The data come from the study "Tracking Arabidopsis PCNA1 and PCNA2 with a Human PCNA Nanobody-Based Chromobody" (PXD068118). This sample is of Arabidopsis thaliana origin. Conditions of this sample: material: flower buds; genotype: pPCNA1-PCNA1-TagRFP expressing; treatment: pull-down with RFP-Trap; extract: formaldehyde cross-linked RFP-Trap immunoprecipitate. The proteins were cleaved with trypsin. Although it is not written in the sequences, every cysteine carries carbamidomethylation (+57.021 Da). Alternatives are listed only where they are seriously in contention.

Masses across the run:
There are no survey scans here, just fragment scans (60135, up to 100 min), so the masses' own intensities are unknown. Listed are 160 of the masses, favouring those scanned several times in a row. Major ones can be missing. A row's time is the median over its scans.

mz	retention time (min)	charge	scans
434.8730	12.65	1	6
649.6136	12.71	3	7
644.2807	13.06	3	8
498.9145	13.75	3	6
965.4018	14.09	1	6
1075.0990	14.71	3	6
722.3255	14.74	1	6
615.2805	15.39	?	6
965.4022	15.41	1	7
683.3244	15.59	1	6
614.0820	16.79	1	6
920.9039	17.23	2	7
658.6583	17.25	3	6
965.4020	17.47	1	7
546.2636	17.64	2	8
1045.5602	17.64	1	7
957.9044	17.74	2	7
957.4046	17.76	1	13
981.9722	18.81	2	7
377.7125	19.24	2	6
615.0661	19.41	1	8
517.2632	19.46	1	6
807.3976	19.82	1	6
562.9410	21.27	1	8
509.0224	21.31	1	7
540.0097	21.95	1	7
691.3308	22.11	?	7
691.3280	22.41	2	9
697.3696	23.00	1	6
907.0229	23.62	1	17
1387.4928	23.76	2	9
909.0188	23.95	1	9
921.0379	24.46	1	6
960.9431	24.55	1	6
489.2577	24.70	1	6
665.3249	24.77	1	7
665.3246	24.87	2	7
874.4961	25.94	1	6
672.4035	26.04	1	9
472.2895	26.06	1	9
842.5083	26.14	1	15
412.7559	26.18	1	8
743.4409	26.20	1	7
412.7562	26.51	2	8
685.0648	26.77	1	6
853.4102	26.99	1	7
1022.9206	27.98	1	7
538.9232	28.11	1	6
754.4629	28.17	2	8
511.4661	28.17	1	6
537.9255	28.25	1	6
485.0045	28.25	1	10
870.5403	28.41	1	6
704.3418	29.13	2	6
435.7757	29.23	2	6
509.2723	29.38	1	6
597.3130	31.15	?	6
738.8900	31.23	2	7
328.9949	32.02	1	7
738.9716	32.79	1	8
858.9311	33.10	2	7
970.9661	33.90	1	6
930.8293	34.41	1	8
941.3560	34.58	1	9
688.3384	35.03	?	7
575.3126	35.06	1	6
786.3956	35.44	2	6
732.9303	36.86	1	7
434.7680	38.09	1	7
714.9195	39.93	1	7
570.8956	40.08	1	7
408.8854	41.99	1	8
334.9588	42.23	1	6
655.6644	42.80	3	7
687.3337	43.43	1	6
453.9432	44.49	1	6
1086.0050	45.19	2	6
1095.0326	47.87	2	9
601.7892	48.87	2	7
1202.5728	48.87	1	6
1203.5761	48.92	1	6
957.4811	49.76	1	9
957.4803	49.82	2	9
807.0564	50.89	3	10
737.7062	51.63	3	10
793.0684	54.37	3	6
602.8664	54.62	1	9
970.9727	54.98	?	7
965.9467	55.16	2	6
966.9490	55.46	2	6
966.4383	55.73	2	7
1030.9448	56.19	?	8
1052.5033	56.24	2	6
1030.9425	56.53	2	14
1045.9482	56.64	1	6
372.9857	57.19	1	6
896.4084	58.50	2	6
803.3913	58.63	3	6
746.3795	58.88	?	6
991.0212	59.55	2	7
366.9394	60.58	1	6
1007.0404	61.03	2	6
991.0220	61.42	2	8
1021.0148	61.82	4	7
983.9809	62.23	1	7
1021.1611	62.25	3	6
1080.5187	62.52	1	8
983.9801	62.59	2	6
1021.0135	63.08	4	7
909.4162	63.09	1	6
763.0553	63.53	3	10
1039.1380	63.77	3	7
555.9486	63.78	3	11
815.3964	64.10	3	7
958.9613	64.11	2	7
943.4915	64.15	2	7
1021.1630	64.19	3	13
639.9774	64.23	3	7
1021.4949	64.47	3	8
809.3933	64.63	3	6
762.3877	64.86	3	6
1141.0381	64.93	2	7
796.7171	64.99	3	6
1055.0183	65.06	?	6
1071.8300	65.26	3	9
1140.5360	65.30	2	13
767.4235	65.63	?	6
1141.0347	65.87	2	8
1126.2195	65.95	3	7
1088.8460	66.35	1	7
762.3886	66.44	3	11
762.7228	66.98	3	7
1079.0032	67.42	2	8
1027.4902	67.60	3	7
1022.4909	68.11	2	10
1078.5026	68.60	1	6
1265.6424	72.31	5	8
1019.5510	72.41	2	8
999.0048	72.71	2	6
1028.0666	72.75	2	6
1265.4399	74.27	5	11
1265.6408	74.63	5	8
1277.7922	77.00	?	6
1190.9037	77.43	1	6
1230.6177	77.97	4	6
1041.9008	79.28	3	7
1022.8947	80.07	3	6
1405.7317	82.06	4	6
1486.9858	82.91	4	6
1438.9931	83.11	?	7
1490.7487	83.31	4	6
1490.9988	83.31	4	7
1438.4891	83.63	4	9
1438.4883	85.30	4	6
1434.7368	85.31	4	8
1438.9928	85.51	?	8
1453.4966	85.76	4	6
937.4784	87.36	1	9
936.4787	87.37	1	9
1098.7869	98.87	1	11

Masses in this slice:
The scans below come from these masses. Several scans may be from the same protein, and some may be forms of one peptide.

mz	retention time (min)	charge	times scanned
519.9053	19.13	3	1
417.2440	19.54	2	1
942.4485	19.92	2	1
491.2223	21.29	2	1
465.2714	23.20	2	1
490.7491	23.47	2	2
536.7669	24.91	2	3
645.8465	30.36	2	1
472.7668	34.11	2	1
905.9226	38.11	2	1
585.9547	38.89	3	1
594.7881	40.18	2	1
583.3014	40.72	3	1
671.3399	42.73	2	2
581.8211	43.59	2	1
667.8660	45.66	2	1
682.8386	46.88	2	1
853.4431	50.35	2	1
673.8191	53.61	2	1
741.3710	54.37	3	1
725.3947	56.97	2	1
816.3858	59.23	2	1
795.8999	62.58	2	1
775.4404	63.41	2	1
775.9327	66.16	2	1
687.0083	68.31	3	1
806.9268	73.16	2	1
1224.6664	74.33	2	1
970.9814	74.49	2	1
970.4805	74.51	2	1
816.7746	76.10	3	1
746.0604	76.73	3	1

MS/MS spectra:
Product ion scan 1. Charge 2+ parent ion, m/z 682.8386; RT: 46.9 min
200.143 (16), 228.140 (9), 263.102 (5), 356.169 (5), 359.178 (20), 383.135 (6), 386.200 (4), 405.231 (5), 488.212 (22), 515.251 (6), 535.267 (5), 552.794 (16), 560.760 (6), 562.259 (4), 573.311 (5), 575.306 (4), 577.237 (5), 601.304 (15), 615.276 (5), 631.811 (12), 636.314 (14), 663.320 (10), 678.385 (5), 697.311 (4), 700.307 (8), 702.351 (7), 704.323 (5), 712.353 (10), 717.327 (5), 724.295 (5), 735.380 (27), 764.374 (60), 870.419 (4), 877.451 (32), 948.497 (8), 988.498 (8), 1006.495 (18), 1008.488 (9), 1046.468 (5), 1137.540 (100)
Ion assignments: 535.267 -> y5, 663.320 -> y6, 764.374 -> y7, 877.451 -> y8, 1006.495 -> y9, 1137.540 -> y10, 359.178 -> b3, 488.212 -> b4, 601.304 -> b5, 702.351 -> b6, 988.498 -> y9-H2O, 560.760 -> y10-NH3²⁺, 200.143 -> a2, 573.311 -> a5
Peptide call: NIMEITQMTGAR
Confidence: 0.99
Source protein: Protein BTR1 (BTR1, Q9LZ82)

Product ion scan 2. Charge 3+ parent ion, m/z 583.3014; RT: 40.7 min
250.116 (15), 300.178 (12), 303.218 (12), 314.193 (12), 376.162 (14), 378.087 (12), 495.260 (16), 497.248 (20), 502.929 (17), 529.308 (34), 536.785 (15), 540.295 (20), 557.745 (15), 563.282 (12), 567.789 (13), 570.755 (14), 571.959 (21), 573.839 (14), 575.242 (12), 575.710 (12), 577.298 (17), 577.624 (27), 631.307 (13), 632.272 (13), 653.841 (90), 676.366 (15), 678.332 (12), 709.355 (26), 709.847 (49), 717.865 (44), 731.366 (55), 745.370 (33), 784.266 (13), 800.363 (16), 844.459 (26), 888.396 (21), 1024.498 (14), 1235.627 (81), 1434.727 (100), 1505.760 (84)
Ion assignments: 303.218 -> y2, 529.308 -> y4, 731.366 -> y6, 844.459 -> y7, 536.785 -> y9²⁺, 1235.627 -> y10, 653.841 -> y11²⁺, 1434.727 -> y12, 717.865 -> y12²⁺, 1505.760 -> y13, 709.355 -> y12-NH3²⁺, 495.260 -> b5-H2O, 577.298 -> precursor-H2O³⁺, 577.624 -> precursor-NH3³⁺
Peptide call: ELAQAYEVLSDPEKR
Confidence: 0.99
Source protein: Chaperone protein dnaJ 3 (ATJ3, Q94AW8) (or a close relative)

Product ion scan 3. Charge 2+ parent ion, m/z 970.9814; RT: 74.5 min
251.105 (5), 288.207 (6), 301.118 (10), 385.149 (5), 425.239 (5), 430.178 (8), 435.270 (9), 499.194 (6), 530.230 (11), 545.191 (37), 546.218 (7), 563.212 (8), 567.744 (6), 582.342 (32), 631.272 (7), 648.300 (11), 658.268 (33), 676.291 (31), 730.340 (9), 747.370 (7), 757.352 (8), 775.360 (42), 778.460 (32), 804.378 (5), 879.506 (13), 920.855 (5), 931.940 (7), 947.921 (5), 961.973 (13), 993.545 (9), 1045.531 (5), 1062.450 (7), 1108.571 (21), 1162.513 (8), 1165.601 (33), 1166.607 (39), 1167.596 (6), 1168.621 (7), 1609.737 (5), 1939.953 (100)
Ion assignments: 288.207 -> y2, 435.270 -> y3, 582.342 -> y4, 778.460 -> y6, 879.506 -> y7, 993.545 -> y8, 1108.571 -> y9, 1165.601 -> y10, 301.118 -> b3, 563.212 -> b5, 676.291 -> b6, 775.360 -> b7, 1162.513 -> b11, 430.178 -> b4-H2O, 545.191 -> b5-H2O, 757.352 -> b7-H2O, 648.300 -> a6, 747.370 -> a7, 961.973 -> precursor-NH3²⁺, 1939.953 -> precursor, 1166.607 -> y10 13C
Peptide call: EGNFDLVGN(deam)NTPVFFIR selected as M+1
Confidence: 0.75
Not ruled out: EGNFDLVGNN(deam)TPVFFIR selected as M+1 (0.15)
Source protein: Catalase-3 (CAT3, Q42547)

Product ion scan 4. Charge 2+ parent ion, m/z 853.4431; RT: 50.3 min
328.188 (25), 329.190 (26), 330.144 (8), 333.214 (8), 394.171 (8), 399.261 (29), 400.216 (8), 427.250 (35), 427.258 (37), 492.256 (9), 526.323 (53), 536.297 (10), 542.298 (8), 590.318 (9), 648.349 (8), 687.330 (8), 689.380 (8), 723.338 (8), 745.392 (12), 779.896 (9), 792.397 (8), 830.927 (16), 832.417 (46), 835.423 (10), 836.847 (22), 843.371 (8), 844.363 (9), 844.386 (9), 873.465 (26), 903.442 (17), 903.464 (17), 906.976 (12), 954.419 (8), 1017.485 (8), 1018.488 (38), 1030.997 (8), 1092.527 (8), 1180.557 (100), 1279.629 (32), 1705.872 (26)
Ion assignments: 745.392 -> y6, 832.417 -> y7, 903.464 -> y8, 1017.485 -> y9, 1180.557 -> y10, 1279.629 -> y11, 328.188 -> b3, 427.258 -> b4, 526.323 -> b5, 689.380 -> b6, 399.261 -> a4, 1705.872 -> precursor
Peptide call: VLDVVYNASNN(deam)ELVR
Confidence: 0.55
Not ruled out: VLDVVYNASN(deam)NELVR (0.40)
Source protein: Small ribosomal subunit protein eS8z (RPS8A, Q93VG5)

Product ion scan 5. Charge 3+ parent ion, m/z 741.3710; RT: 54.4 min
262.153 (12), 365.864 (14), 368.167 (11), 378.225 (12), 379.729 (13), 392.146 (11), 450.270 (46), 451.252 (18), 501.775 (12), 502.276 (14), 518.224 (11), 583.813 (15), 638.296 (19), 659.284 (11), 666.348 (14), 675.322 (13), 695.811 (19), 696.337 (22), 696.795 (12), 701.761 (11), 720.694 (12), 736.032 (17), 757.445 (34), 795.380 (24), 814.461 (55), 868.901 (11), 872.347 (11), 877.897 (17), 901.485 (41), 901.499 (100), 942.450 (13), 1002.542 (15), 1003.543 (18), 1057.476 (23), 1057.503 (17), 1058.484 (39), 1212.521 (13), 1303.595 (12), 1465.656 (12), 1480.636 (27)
Ion assignments: 757.445 -> y7, 814.461 -> y8, 901.499 -> y9, 451.252 -> y9²⁺, 1002.542 -> y10, 501.775 -> y10²⁺, 450.270 -> b4, 666.348 -> b6, 795.380 -> b7, 942.450 -> b8, 1057.476 -> b9, 1465.656 -> b13, 877.897 -> y16-H2O²⁺, 1303.595 -> b11-H2O, 695.811 -> b12-H2O²⁺, 392.146 -> int. EFD, 502.276 -> y10²⁺ 13C, 1003.543 -> y10 13C
Peptide call: (pyro)-QKPISEEFDYTSGPTIEVAK
Confidence: 0.90
Source protein: Large ribosomal subunit protein uL18c (RPL18, Q9SX68)

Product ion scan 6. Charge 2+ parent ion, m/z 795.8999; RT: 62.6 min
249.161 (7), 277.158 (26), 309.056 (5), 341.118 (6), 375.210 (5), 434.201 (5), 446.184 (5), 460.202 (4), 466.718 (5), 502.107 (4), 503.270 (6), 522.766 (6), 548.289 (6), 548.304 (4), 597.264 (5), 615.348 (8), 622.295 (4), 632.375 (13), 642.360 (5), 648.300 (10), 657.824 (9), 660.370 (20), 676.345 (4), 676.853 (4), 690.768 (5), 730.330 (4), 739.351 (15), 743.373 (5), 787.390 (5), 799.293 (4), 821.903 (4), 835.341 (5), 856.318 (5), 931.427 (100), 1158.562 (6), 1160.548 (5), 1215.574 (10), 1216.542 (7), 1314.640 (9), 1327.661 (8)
Ion assignments: 434.201 -> y4, 648.300 -> y6, 931.427 -> y8, 522.766 -> y9²⁺, 1158.562 -> y10, 1215.574 -> y11, 1314.640 -> y12, 657.824 -> y12²⁺, 739.351 -> y13²⁺, 277.158 -> b2, 660.370 -> b6, 642.360 -> b6-H2O, 249.161 -> a2, 632.375 -> a6, 787.390 -> precursor-NH3²⁺
Peptide call: IYVGNLPWDVDSGR
Confidence: 0.99
Source protein: RNA-binding protein CP31B, chloroplastic (CP31B, Q9FGS0)

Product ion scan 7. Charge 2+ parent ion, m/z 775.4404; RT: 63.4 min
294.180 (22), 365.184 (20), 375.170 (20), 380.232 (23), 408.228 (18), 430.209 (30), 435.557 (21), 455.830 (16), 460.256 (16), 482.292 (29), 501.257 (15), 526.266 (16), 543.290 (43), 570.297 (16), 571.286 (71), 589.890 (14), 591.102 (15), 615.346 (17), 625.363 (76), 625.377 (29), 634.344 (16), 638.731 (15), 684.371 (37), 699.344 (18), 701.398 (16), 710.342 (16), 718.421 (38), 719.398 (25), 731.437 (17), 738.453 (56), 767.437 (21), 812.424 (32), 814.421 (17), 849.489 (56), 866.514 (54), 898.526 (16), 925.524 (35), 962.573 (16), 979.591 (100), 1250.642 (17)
Ion assignments: 625.363 -> y6, 738.453 -> y7, 866.514 -> y8, 979.591 -> y9, 294.180 -> b3, 408.228 -> b4, 571.286 -> b5, 684.371 -> b6, 812.424 -> b7, 925.524 -> b8, 849.489 -> y8-NH3, 962.573 -> y9-NH3, 543.290 -> a5
Peptide call: (+26)-LGPNYLQLPVNAPK
Confidence: 0.40
Source protein: Catalase-3 (CAT3, Q42547) (or a close relative), if the peptide is right

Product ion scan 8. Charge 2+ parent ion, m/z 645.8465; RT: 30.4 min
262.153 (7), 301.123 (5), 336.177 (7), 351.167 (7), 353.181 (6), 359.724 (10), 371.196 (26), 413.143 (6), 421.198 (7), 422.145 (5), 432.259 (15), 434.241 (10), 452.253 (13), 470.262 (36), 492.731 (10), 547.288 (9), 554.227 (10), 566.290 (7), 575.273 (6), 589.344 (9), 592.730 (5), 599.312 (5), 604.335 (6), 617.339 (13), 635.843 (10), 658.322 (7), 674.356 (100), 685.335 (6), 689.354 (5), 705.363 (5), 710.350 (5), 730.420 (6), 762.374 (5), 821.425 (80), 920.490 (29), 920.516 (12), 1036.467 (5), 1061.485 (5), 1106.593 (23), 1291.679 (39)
Ion assignments: 262.153 -> y2, 432.259 -> y4, 821.425 -> y8, 920.490 -> y9, 1106.593 -> y11, 371.196 -> b4, 470.262 -> b5, 617.339 -> b6, 674.356 -> b7, 353.181 -> b4-H2O, 452.253 -> b5-H2O, 599.312 -> b6-H2O
Peptide call: PSSVVFGNAAVSR
Confidence: 0.99
Source protein: Aspartyl protease family protein 2 (APF2, Q9LNJ3)

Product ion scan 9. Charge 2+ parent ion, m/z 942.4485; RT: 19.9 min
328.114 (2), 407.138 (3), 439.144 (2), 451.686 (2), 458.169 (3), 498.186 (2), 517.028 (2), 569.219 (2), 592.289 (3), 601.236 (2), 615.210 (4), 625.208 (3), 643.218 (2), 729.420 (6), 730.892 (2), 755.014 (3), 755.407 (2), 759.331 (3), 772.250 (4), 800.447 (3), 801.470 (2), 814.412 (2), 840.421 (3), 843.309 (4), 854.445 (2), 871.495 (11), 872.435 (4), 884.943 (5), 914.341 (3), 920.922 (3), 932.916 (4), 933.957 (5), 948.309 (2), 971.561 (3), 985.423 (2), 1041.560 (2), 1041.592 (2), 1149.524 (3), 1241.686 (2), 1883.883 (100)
Ion assignments: no assignments
Peptide call: unknown

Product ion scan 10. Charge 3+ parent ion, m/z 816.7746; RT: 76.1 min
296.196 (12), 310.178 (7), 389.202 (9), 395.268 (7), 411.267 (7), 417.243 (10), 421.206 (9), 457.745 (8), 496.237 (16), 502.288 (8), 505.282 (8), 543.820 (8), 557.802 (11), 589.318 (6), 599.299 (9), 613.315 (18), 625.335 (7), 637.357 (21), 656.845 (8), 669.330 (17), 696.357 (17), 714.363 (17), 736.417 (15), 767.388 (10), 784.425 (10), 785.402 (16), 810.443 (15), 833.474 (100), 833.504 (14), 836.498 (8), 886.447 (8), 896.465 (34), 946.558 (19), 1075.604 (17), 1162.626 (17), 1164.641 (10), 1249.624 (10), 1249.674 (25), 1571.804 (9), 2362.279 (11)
Ion assignments: 310.178 -> y2, 637.357 -> y5, 736.417 -> y6, 833.474 -> y7, 417.243 -> y7²⁺, 946.558 -> y8, 1075.604 -> y9, 1162.626 -> y10, 1249.674 -> y11, 625.335 -> y11²⁺, 785.402 -> b8, 886.447 -> b9, 421.206 -> y3-H2O, 767.388 -> b8-H2O, 296.196 -> int. PVV, 613.315 -> int. PLSDTV
Peptide call: ATPLSDTVTISLSSELPVVVEYK
Confidence: 0.90
Source protein: Proliferating cellular nuclear antigen 1 (PCNA, Q9M7Q7)

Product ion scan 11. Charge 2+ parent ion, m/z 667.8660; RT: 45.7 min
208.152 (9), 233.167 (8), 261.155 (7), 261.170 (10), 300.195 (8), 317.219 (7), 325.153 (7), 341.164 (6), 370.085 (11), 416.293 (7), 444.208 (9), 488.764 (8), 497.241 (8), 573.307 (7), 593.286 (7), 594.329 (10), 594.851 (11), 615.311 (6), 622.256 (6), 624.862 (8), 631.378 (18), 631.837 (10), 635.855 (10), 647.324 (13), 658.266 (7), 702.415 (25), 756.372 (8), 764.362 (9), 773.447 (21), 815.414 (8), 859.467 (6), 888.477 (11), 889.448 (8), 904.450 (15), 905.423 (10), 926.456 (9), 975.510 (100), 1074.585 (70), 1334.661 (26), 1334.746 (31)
Ion assignments: 317.219 -> y3, 416.293 -> y4, 631.378 -> y7, 702.415 -> y8, 773.447 -> y9, 888.477 -> y10, 975.510 -> y11, 1074.585 -> y12, 594.329 -> y13²⁺, 261.155 -> b2, 300.195 -> y3-NH3, 615.311 -> b6-H2O, 233.167 -> a2
Peptide call: FLVSN(deam)AAAGSVIGK
Confidence: 0.99
Source protein: Protein BTR1 (BTR1, Q9LZ82)

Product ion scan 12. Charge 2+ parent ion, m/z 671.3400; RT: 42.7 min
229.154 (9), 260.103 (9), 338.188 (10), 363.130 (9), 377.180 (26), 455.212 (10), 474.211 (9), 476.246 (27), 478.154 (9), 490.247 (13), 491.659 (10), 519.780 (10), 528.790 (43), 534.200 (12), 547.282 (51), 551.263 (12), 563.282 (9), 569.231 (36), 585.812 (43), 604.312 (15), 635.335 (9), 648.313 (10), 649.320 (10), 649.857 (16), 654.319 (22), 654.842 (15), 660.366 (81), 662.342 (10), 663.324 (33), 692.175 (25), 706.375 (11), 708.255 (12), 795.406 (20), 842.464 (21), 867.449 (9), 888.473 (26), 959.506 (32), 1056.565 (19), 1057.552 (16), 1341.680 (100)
Ion assignments: 377.180 -> y3, 476.246 -> y4, 547.282 -> y5, 660.366 -> y6, 888.473 -> y8, 959.506 -> y9, 1056.565 -> y10, 528.790 -> y10²⁺, 585.812 -> y11²⁺, 569.231 -> b6, 795.406 -> b8, 519.780 -> y10-H2O²⁺, 662.342 -> precursor-H2O²⁺, 1341.680 -> precursor
Peptide call: GNNPADLLAVDSR
Confidence: 0.99
Source protein: Desmoglein-1 (DSG1, Q02413, Homo sapiens), a common contaminant

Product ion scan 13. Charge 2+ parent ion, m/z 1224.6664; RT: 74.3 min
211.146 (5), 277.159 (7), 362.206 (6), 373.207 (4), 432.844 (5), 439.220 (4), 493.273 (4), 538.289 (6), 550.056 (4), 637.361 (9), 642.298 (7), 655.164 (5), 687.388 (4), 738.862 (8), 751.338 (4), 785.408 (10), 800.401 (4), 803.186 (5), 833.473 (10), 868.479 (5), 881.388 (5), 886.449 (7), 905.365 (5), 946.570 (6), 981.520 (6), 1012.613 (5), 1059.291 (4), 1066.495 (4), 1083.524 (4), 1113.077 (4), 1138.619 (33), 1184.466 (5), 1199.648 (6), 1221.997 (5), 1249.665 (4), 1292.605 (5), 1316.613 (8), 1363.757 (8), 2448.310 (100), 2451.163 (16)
The same neutral mass as scan 10, in a different charge state, but 2 min earlier. Recurring here: scan 10's b8, b9, y5, y7, y8 and y11.
Ion assignments: 439.220 -> y3, 538.289 -> y4, 637.361 -> y5, 833.473 -> y7, 946.570 -> y8, 1249.665 -> y11, 1138.619 -> y21²⁺, 785.408 -> b8, 886.449 -> b9, 1199.648 -> b12, 981.520 -> b10-H2O, 2448.310 -> precursor
Peptide call: ATPLSDTVTISLSSELPVVVEYK
Confidence: 0.90
Source protein: Proliferating cellular nuclear antigen 1 (PCNA, Q9M7Q7)

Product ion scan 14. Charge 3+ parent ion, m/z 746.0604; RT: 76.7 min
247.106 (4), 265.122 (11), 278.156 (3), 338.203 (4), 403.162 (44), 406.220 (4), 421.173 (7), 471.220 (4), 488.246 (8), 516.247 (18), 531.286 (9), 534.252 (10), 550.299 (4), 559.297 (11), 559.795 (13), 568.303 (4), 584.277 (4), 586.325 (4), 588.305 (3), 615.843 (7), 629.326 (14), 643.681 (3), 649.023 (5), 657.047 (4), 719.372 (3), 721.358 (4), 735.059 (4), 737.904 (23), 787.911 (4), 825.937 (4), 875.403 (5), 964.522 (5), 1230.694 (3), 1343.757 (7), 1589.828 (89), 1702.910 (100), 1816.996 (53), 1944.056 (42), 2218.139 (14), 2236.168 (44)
Ion assignments: 278.156 -> y2, 559.297 -> y10²⁺, 1230.694 -> y11, 615.843 -> y11²⁺, 1343.757 -> y12, 737.904 -> y13²⁺, 1589.828 -> y14, 1702.910 -> y15, 1944.056 -> y17, 421.173 -> b3, 534.252 -> b4, 488.246 -> y4-H2O, 550.299 -> y10-H2O²⁺, 403.162 -> b3-H2O, 516.247 -> b4-H2O, 629.326 -> b5-H2O, 875.403 -> b7-H2O, 265.122 -> a2, 2236.168 -> precursor, 559.795 -> y10²⁺ 13C
Peptide call: EYQIIDMLIGPTLKDEVMK
Confidence: 0.99
Source protein: Small ribosomal subunit protein uS5x (RPS2C, P49688)

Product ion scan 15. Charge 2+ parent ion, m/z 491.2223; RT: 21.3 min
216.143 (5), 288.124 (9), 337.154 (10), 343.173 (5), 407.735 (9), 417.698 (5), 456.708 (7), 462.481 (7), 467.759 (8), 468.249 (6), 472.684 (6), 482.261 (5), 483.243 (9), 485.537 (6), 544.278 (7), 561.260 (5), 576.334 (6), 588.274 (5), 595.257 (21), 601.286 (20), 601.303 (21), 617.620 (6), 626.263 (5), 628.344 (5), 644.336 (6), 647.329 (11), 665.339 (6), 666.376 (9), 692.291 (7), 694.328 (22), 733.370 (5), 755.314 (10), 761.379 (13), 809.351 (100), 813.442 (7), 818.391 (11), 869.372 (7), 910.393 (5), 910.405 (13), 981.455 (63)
Ion assignments: 595.257 -> y5, 694.328 -> y6, 809.351 -> y7, 910.405 -> y8, 288.124 -> b3
Peptide call: ATDVDAMMK
Confidence: 0.99
Source protein: 3-oxoacyl-[acyl-carrier-protein] reductase, chloroplastic (At1g24360, P33207)

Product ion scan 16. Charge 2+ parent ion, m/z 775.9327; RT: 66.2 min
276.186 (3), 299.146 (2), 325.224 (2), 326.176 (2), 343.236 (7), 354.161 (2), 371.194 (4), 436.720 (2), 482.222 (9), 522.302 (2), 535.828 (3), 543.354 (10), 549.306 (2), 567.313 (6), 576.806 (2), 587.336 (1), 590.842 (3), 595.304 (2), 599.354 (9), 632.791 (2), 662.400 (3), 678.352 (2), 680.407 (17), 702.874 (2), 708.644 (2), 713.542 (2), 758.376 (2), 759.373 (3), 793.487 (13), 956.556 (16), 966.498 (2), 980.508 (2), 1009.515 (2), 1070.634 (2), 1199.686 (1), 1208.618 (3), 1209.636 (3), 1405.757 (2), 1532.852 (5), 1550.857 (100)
Ion assignments: 343.236 -> y3, 543.354 -> y5, 680.407 -> y6, 793.487 -> y7, 956.556 -> y8, 599.354 -> y10²⁺, 354.161 -> b3, 482.222 -> b4, 595.304 -> b5, 758.376 -> b6, 1208.618 -> b10, 702.874 -> b12²⁺, 325.224 -> y3-H2O, 662.400 -> y6-H2O, 590.842 -> y10-NH3²⁺, 326.176 -> a3, 567.313 -> a5, 1550.857 -> precursor, 371.194 -> int. IEQ
Peptide call: (pyro)-QIEQIYLHSLPVK
Confidence: 0.99
Source protein: Small ribosomal subunit protein uS5x (RPS2C, P49688)

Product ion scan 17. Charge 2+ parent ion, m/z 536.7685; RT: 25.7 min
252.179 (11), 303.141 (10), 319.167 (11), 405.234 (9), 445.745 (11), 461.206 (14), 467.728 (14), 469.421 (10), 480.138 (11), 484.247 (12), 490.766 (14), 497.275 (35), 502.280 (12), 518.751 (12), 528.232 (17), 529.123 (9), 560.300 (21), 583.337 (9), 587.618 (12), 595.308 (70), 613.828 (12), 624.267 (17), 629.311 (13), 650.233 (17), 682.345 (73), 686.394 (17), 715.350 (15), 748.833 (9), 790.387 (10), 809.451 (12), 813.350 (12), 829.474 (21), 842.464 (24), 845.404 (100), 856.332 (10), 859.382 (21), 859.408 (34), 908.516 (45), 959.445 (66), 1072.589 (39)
Ion assignments: 595.308 -> y5, 682.345 -> y6, 845.404 -> y7, 959.445 -> y8, 461.206 -> b4-NH3, 624.267 -> b5-NH3
Peptide call: LNYSYLN(deam)GK
Confidence: 0.90
Source protein: Polyadenylate-binding protein 4 (PAB4, O22173)

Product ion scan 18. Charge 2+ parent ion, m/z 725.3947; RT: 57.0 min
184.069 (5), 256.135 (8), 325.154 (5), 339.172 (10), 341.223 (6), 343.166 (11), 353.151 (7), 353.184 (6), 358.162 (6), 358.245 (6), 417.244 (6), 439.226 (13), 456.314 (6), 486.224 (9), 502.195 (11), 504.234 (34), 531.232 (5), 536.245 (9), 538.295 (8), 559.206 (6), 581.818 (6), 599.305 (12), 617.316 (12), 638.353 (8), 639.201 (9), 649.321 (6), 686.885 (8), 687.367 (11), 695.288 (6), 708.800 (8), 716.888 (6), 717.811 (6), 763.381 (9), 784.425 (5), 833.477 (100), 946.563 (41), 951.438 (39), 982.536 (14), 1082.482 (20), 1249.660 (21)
Compared with scan 10, this peptide measures about 998.53 Da lighter. Shared peaks include scan 10's y7, y7²⁺, y8 and y11.
Ion assignments: 439.226 -> y3, 538.295 -> y4, 833.477 -> y7, 417.244 -> y7²⁺, 946.563 -> y8, 581.818 -> y10²⁺, 1249.660 -> y11, 504.234 -> b5, 617.316 -> b6, 486.224 -> b5-H2O, 599.305 -> b6-H2O, 716.888 -> precursor-NH3²⁺
Peptide call: SLSSELPVVVEYK
Confidence: 0.99
Source protein: Proliferating cellular nuclear antigen 1 (PCNA, Q9M7Q7) (or a close relative)

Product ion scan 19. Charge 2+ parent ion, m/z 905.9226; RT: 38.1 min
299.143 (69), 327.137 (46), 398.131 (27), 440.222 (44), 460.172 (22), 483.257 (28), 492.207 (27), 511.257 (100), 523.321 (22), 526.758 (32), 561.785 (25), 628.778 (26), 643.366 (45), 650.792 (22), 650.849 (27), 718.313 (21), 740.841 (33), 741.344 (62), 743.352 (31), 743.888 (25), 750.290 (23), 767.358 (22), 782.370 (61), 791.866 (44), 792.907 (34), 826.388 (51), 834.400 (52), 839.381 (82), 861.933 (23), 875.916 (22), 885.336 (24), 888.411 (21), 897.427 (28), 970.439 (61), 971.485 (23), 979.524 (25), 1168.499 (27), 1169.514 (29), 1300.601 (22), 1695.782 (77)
Ion assignments: 1300.601 -> y11, 650.792 -> y11²⁺, 327.137 -> b2, 440.222 -> b3, 511.257 -> b4, 740.841 -> b12²⁺, 1695.782 -> b14, 782.370 -> b13-H2O²⁺, 839.381 -> b14-H2O²⁺, 299.143 -> a2, 897.427 -> precursor-NH3²⁺, 460.172 -> int. EDTN
Peptide call: YYLAPKIEEEEDTNP
Confidence: 0.90
Source protein: Proliferating cellular nuclear antigen 1 (PCNA, Q9M7Q7)

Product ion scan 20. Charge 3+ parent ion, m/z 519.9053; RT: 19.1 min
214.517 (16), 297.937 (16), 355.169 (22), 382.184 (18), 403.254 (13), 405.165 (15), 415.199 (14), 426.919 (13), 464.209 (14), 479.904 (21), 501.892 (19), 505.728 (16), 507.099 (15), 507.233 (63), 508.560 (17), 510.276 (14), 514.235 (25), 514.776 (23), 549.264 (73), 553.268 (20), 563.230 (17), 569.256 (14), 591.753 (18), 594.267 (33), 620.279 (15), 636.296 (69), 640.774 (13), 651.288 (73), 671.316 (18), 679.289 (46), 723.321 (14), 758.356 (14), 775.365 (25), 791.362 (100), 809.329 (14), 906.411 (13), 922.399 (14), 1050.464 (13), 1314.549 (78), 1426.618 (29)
Ion assignments: 549.264 -> y5, 636.296 -> y6, 679.289 -> y12²⁺, 791.362 -> b7, 922.399 -> b8, 1426.618 -> y13-H2O, 514.235 -> precursor-NH3³⁺
Peptide call: ISDRGDFMSGTTDR
Confidence: 0.90
Source protein: Protein BTR1 (BTR1, Q9LZ82)
Probably co-isolated: NKPGGFSSMGSMGSGR, charge 3, m/z 519.57; its peaks: 507.233 -> y5, 651.288 -> y7, 775.365 -> b8, 906.411 -> b9, 1050.464 -> b11, 1314.549 -> y14

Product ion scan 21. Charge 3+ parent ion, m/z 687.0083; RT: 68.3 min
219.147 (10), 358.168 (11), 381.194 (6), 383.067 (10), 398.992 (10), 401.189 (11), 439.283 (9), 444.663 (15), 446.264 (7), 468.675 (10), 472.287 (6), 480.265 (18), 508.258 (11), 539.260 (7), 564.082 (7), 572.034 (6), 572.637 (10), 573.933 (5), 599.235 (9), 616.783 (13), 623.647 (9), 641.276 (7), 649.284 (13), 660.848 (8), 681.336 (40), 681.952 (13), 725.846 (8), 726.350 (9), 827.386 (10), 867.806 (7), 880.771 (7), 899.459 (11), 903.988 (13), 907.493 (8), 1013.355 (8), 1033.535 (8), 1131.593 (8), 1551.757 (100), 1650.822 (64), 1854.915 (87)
Ion assignments: 446.264 -> y4, 1131.593 -> y10, 725.846 -> y13²⁺, 1551.757 -> y14, 1650.822 -> y15, 899.459 -> y16²⁺, 1854.915 -> y17, 508.258 -> b5, 827.386 -> b8, 480.265 -> a5, 681.336 -> precursor-NH3³⁺, 726.350 -> y13²⁺ 13C
Peptide call: GFGFVTMSTVEEAEKAVEK
Confidence: 0.90
Source protein: RNA-binding protein CP31B, chloroplastic (CP31B, Q9FGS0)

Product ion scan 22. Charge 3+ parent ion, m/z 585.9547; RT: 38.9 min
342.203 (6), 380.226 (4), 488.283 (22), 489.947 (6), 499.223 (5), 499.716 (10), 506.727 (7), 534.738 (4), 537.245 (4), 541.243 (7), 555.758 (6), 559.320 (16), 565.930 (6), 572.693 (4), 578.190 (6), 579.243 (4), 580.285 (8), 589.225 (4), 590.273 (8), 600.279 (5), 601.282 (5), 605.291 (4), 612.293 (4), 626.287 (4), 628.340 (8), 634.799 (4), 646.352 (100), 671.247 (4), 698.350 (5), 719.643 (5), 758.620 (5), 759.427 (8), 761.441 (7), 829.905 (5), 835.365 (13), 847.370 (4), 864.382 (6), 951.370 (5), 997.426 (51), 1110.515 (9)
Ion assignments: 488.283 -> y4, 646.352 -> y6, 759.427 -> y7, 380.226 -> y7²⁺, 997.426 -> b9, 1110.515 -> b10, 628.340 -> y6-H2O, 580.285 -> precursor-NH3³⁺
Peptide call: EFGM(ox)SVTTQLASIEAR
Confidence: 0.55
Source protein: Protein argonaute 5 (AGO5, Q9SJK3), if the peptide is right

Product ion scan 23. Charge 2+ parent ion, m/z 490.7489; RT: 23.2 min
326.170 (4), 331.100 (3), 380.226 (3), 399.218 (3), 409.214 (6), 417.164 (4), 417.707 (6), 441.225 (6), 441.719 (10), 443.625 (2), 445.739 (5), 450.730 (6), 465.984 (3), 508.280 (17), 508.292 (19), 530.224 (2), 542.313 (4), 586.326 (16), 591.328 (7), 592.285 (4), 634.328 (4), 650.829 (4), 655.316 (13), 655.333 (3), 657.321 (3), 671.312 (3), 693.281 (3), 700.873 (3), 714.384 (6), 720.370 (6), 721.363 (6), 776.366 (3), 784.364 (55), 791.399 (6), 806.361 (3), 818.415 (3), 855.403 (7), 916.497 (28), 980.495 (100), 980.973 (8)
Ion assignments: 508.292 -> y4, 655.316 -> y5, 784.364 -> y6, 855.403 -> y7, 326.170 -> b3, 530.224 -> b5, 693.281 -> b6, 806.361 -> b7, 791.399 -> y7-CH4SO
Peptide call: (+26)-VAEM(ox)GYIR
Confidence: 0.85
Source protein: Proliferating cellular nuclear antigen 1 (PCNA, Q9M7Q7) (or a close relative)

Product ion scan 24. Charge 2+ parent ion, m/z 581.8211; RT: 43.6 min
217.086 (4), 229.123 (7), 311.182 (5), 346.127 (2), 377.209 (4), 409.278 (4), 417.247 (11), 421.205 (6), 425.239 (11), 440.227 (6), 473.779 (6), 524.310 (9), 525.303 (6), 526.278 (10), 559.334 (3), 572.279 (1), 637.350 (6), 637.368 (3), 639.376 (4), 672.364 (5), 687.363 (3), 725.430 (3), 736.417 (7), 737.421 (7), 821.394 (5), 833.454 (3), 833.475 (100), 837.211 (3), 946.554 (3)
Compared with scan 18, the neutral mass is about 287.15 Da lighter. The peaks in common include that scan's y7, y7²⁺ and y8. Shifted by that mass: scan 18's b5 to 217.086 (b2 here).
Ion assignments: 637.350 -> y5, 736.417 -> y6, 833.475 -> y7, 417.247 -> y7²⁺, 946.554 -> y8, 473.779 -> y8²⁺, 217.086 -> b2, 526.278 -> b5, 421.205 -> y3-H2O, 409.278 -> int. LPVV, 687.363 -> int. PVVVEY
Peptide call: SELPVVVEYK
Confidence: 0.75
Source protein: Proliferating cellular nuclear antigen 1 (PCNA, Q9M7Q7) (or a close relative), if the peptide is right

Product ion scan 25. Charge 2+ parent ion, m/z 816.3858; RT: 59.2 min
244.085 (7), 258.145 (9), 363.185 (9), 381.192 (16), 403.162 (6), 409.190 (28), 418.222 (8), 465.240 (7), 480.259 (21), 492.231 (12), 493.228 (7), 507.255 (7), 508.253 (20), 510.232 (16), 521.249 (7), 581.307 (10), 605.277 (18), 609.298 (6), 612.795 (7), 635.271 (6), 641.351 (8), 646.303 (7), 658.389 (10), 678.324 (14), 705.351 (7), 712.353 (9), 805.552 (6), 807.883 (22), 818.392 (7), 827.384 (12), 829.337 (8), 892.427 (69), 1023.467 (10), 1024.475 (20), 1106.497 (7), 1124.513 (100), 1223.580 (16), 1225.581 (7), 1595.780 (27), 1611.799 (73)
Relative to scan 21, this peptide measures about 427.25 Da lighter. Shared peaks include that scan's b5 and b8. Moved by the same mass: that scan's y14 to 1124.513 (y10 here), y15 to 1223.580 (y11 here).
Ion assignments: 605.277 -> y5, 892.427 -> y8, 1023.467 -> y9, 1124.513 -> y10, 1223.580 -> y11, 409.190 -> b4, 508.253 -> b5, 609.298 -> b6, 827.384 -> b8, 258.145 -> y2-H2O, 1106.497 -> y10-H2O, 381.192 -> a4, 480.259 -> a5, 581.307 -> a6, 807.883 -> precursor-NH3²⁺
Peptide call: GFGFVTMSTVEEAEK
Confidence: 0.90
Source protein: RNA-binding protein CP31B, chloroplastic (CP31B, Q9FGS0)

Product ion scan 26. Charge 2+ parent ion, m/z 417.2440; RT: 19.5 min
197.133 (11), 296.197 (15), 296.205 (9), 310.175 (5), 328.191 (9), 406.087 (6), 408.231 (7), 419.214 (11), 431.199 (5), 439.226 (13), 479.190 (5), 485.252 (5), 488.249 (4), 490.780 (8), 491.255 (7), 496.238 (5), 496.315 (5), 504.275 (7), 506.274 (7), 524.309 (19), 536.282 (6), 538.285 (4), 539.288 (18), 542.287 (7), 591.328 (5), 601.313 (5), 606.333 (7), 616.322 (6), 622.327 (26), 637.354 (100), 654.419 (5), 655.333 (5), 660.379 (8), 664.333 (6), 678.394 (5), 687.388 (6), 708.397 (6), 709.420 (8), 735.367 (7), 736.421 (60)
Relative to scan 10, the neutral mass is about 1614.83 Da lighter. Recurring here: scan 10's y2, y5 and y6.
Ion assignments: 310.175 -> y2, 538.285 -> y4, 637.354 -> y5, 736.421 -> y6, 296.197 -> b3, 524.309 -> b5, 496.315 -> a5, 408.231 -> precursor-H2O²⁺
Peptide call: PVVVEYK
Confidence: 0.99
Source protein: Proliferating cellular nuclear antigen 1 (PCNA, Q9M7Q7) (or a close relative)

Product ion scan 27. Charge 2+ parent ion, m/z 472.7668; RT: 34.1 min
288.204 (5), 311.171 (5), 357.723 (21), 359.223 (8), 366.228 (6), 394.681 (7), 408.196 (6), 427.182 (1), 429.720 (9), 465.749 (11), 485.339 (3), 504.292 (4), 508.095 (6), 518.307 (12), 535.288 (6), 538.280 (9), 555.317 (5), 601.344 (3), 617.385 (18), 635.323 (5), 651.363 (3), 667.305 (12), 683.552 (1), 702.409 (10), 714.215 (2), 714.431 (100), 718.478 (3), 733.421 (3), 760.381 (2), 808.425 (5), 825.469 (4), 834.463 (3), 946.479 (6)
Ion assignments: 288.204 -> y2, 518.307 -> y4, 617.385 -> y5, 714.431 -> y6, 357.723 -> y6²⁺, 825.469 -> y7-H2O
Peptide call: TEPVMVLR
Confidence: 0.98
Source protein: Eukaryotic translation initiation factor 2 subunit alpha (EIF2A, Q9FE78)

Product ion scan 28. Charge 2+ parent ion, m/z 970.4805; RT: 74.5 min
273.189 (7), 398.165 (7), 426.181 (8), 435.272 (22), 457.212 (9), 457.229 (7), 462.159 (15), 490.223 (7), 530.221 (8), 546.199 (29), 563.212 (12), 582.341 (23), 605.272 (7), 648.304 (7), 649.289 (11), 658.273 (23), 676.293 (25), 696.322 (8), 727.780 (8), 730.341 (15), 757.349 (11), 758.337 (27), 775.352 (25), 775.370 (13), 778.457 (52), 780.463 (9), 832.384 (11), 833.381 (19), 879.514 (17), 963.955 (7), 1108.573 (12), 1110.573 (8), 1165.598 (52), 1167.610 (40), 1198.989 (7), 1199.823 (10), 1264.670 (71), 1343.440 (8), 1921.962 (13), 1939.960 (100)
Ion assignments: 435.272 -> y3, 582.341 -> y4, 778.457 -> y6, 879.514 -> y7, 1108.573 -> y9, 1165.598 -> y10, 1264.670 -> y11, 563.212 -> b5, 676.293 -> b6, 775.370 -> b7, 832.384 -> b8, 658.273 -> b6-H2O, 757.349 -> b7-H2O, 758.337 -> b7-NH3, 648.304 -> a6, 1939.960 -> precursor
Peptide call: EGNFDLVGNN(deam)TPVFFIR
Confidence: 0.65
Not ruled out: EGNFDLVGN(deam)NTPVFFIR (0.35)
Source protein: Catalase-3 (CAT3, Q42547)

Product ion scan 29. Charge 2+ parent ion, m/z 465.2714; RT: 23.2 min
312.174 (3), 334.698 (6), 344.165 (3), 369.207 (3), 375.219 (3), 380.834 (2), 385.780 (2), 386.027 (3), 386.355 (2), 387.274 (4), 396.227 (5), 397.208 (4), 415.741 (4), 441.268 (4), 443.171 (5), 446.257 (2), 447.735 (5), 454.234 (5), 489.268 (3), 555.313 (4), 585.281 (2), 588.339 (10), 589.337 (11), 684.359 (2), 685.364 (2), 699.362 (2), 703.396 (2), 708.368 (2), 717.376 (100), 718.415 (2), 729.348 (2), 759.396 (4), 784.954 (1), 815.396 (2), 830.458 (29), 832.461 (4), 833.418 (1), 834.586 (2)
Ion assignments: 375.219 -> y3, 489.268 -> y4, 588.339 -> y5, 717.376 -> y6, 830.458 -> y7, 415.741 -> y7²⁺, 441.268 -> b4, 555.313 -> b5, 699.362 -> y6-H2O
Peptide call: VLEVNVEK
Confidence: 0.99
Source protein: Chaperone protein dnaJ 3 (ATJ3, Q94AW8) (or a close relative)

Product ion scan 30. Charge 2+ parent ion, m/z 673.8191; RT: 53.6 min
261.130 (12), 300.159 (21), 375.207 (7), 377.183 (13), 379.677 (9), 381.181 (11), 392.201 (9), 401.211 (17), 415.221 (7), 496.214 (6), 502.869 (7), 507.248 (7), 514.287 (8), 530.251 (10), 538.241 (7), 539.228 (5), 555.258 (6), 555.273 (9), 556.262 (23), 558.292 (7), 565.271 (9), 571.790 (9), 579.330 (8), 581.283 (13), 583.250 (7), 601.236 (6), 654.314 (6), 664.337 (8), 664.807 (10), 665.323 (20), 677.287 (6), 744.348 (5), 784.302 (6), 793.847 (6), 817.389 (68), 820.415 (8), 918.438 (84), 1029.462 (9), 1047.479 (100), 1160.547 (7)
Ion assignments: 392.201 -> y3, 555.258 -> y4, 817.389 -> y6, 918.438 -> y7, 1047.479 -> y8, 1160.547 -> y9, 300.159 -> b3, 530.251 -> b5, 261.130 -> y2-NH3, 538.241 -> y4-NH3, 1029.462 -> y8-H2O, 571.790 -> y9-H2O²⁺, 664.807 -> precursor-H2O²⁺, 377.183 -> int. VYN, 415.221 -> int. ALET, 507.248 -> int. LETY
Peptide call: N(deam)ALETYVYNMK
Confidence: 0.95
Source protein: Heat shock 70 kDa protein BIP2 (BIP2, Q39043) (or a close relative)

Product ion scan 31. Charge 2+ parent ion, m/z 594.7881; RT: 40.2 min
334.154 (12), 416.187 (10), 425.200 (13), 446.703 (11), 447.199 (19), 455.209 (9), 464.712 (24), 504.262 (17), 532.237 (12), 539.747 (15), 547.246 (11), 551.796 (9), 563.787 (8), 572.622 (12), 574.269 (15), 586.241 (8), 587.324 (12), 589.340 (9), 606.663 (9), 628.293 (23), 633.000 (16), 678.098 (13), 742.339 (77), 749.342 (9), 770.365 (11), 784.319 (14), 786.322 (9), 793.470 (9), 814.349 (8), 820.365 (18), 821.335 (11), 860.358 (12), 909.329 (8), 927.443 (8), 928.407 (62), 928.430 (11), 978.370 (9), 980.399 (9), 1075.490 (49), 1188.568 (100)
Ion assignments: 628.293 -> y6, 742.339 -> y8, 928.407 -> y9, 464.712 -> y9²⁺, 1075.490 -> y10, 504.262 -> b4, 927.443 -> b9, 334.154 -> y7-H2O²⁺, 1188.568 -> precursor
Peptide call: IFWGGPGPN(deam)DK
Confidence: 0.90
Source protein: Probable voltage-gated potassium channel subunit beta (KAB1, O23016)

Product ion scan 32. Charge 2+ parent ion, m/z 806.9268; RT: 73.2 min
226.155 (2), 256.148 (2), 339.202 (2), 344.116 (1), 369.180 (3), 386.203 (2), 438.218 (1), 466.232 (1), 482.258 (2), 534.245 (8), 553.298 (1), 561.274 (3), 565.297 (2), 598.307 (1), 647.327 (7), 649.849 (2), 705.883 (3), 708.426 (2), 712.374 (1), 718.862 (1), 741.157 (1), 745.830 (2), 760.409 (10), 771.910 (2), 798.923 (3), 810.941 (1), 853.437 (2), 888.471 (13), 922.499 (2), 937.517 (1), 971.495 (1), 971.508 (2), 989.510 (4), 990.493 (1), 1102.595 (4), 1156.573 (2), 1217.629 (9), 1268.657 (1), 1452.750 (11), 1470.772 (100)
Ion assignments: no assignments
Peptide call: none found

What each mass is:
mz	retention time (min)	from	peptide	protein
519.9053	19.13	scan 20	ISDRGDFMSGTTDR	BTR1
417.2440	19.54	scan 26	PVVVEYK	PCNA (or a close relative)
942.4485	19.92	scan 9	no label	-
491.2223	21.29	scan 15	ATDVDAMMK	At1g24360
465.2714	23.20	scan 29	VLEVNVEK	ATJ3 (or a close relative)
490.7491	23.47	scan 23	(+26)-VAEM(ox)GYIR	PCNA (or a close relative)
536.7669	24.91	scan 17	LNYSYLN(deam)GK	PAB4
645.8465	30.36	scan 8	PSSVVFGNAAVSR	APF2
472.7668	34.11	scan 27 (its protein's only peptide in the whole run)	TEPVMVLR	EIF2A (rests on one peptide)
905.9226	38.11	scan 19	YYLAPKIEEEEDTNP	PCNA
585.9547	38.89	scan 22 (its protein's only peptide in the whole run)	EFGM(ox)SVTTQLASIEAR (uncertain)	AGO5, if the peptide is right (rests on one peptide)
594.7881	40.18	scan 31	IFWGGPGPN(deam)DK	KAB1
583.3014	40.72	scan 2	ELAQAYEVLSDPEKR	ATJ3 (or a close relative)
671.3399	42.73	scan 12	GNNPADLLAVDSR	DSG1 of Homo sapiens, a contaminant
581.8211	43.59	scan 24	SELPVVVEYK (uncertain)	PCNA (or a close relative), if the peptide is right
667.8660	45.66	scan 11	FLVSN(deam)AAAGSVIGK	BTR1
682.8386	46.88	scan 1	NIMEITQMTGAR	BTR1
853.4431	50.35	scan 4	VLDVVYNASNN(deam)ELVR (site uncertain)	RPS8A
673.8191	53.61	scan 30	N(deam)ALETYVYNMK	BIP2 (or a close relative)
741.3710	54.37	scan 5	(pyro)-QKPISEEFDYTSGPTIEVAK	RPL18
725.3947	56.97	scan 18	SLSSELPVVVEYK	PCNA (or a close relative)
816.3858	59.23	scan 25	GFGFVTMSTVEEAEK	CP31B
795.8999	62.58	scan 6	IYVGNLPWDVDSGR	CP31B
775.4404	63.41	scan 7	(+26)-LGPNYLQLPVNAPK (only a guess)	CAT3 (or a close relative), if the peptide is right
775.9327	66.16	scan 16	(pyro)-QIEQIYLHSLPVK	RPS2C
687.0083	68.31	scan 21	GFGFVTMSTVEEAEKAVEK	CP31B
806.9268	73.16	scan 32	no label	-
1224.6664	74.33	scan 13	ATPLSDTVTISLSSELPVVVEYK	PCNA
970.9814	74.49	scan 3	EGNFDLVGN(deam)NTPVFFIR selected as M+1 (uncertain)	CAT3
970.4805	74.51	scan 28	EGNFDLVGNN(deam)TPVFFIR (site uncertain)	CAT3
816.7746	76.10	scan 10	ATPLSDTVTISLSSELPVVVEYK	PCNA
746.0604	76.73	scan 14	EYQIIDMLIGPTLKDEVMK	RPS2C

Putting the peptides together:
- Scans 1, 11 and 20: 3 peptides of Protein BTR1 (BTR1, Q9LZ82). These scans cover residues 39-52, 255-266 and 269-282 of its 313 residues.
- Scans 2 and 29: 2 peptides of Chaperone protein dnaJ 3 (ATJ3, Q94AW8). These scans cover residues 54-68 and 221-228 of its 420 residues. Each could also come from a close relative.
- Scans 6, 21 and 25: 3 peptides of RNA-binding protein CP31B, chloroplastic (CP31B, Q9FGS0). These scans cover residues 155-173 and 209-222 of its 289 residues.
- Scans 10, 13, 18, 19, 23 and 26: 5 peptides of Proliferating cellular nuclear antigen 1 (PCNA, Q9M7Q7). These scans cover residues 218-263 of its 263 residues. 3 of the peptides could also come from a close relative. Scan 24 may belong here too.
- Scans 14 and 16: 2 peptides of Small ribosomal subunit protein uS5x (RPS2C, P49688). These scans cover residues 71-102 of its 285 residues.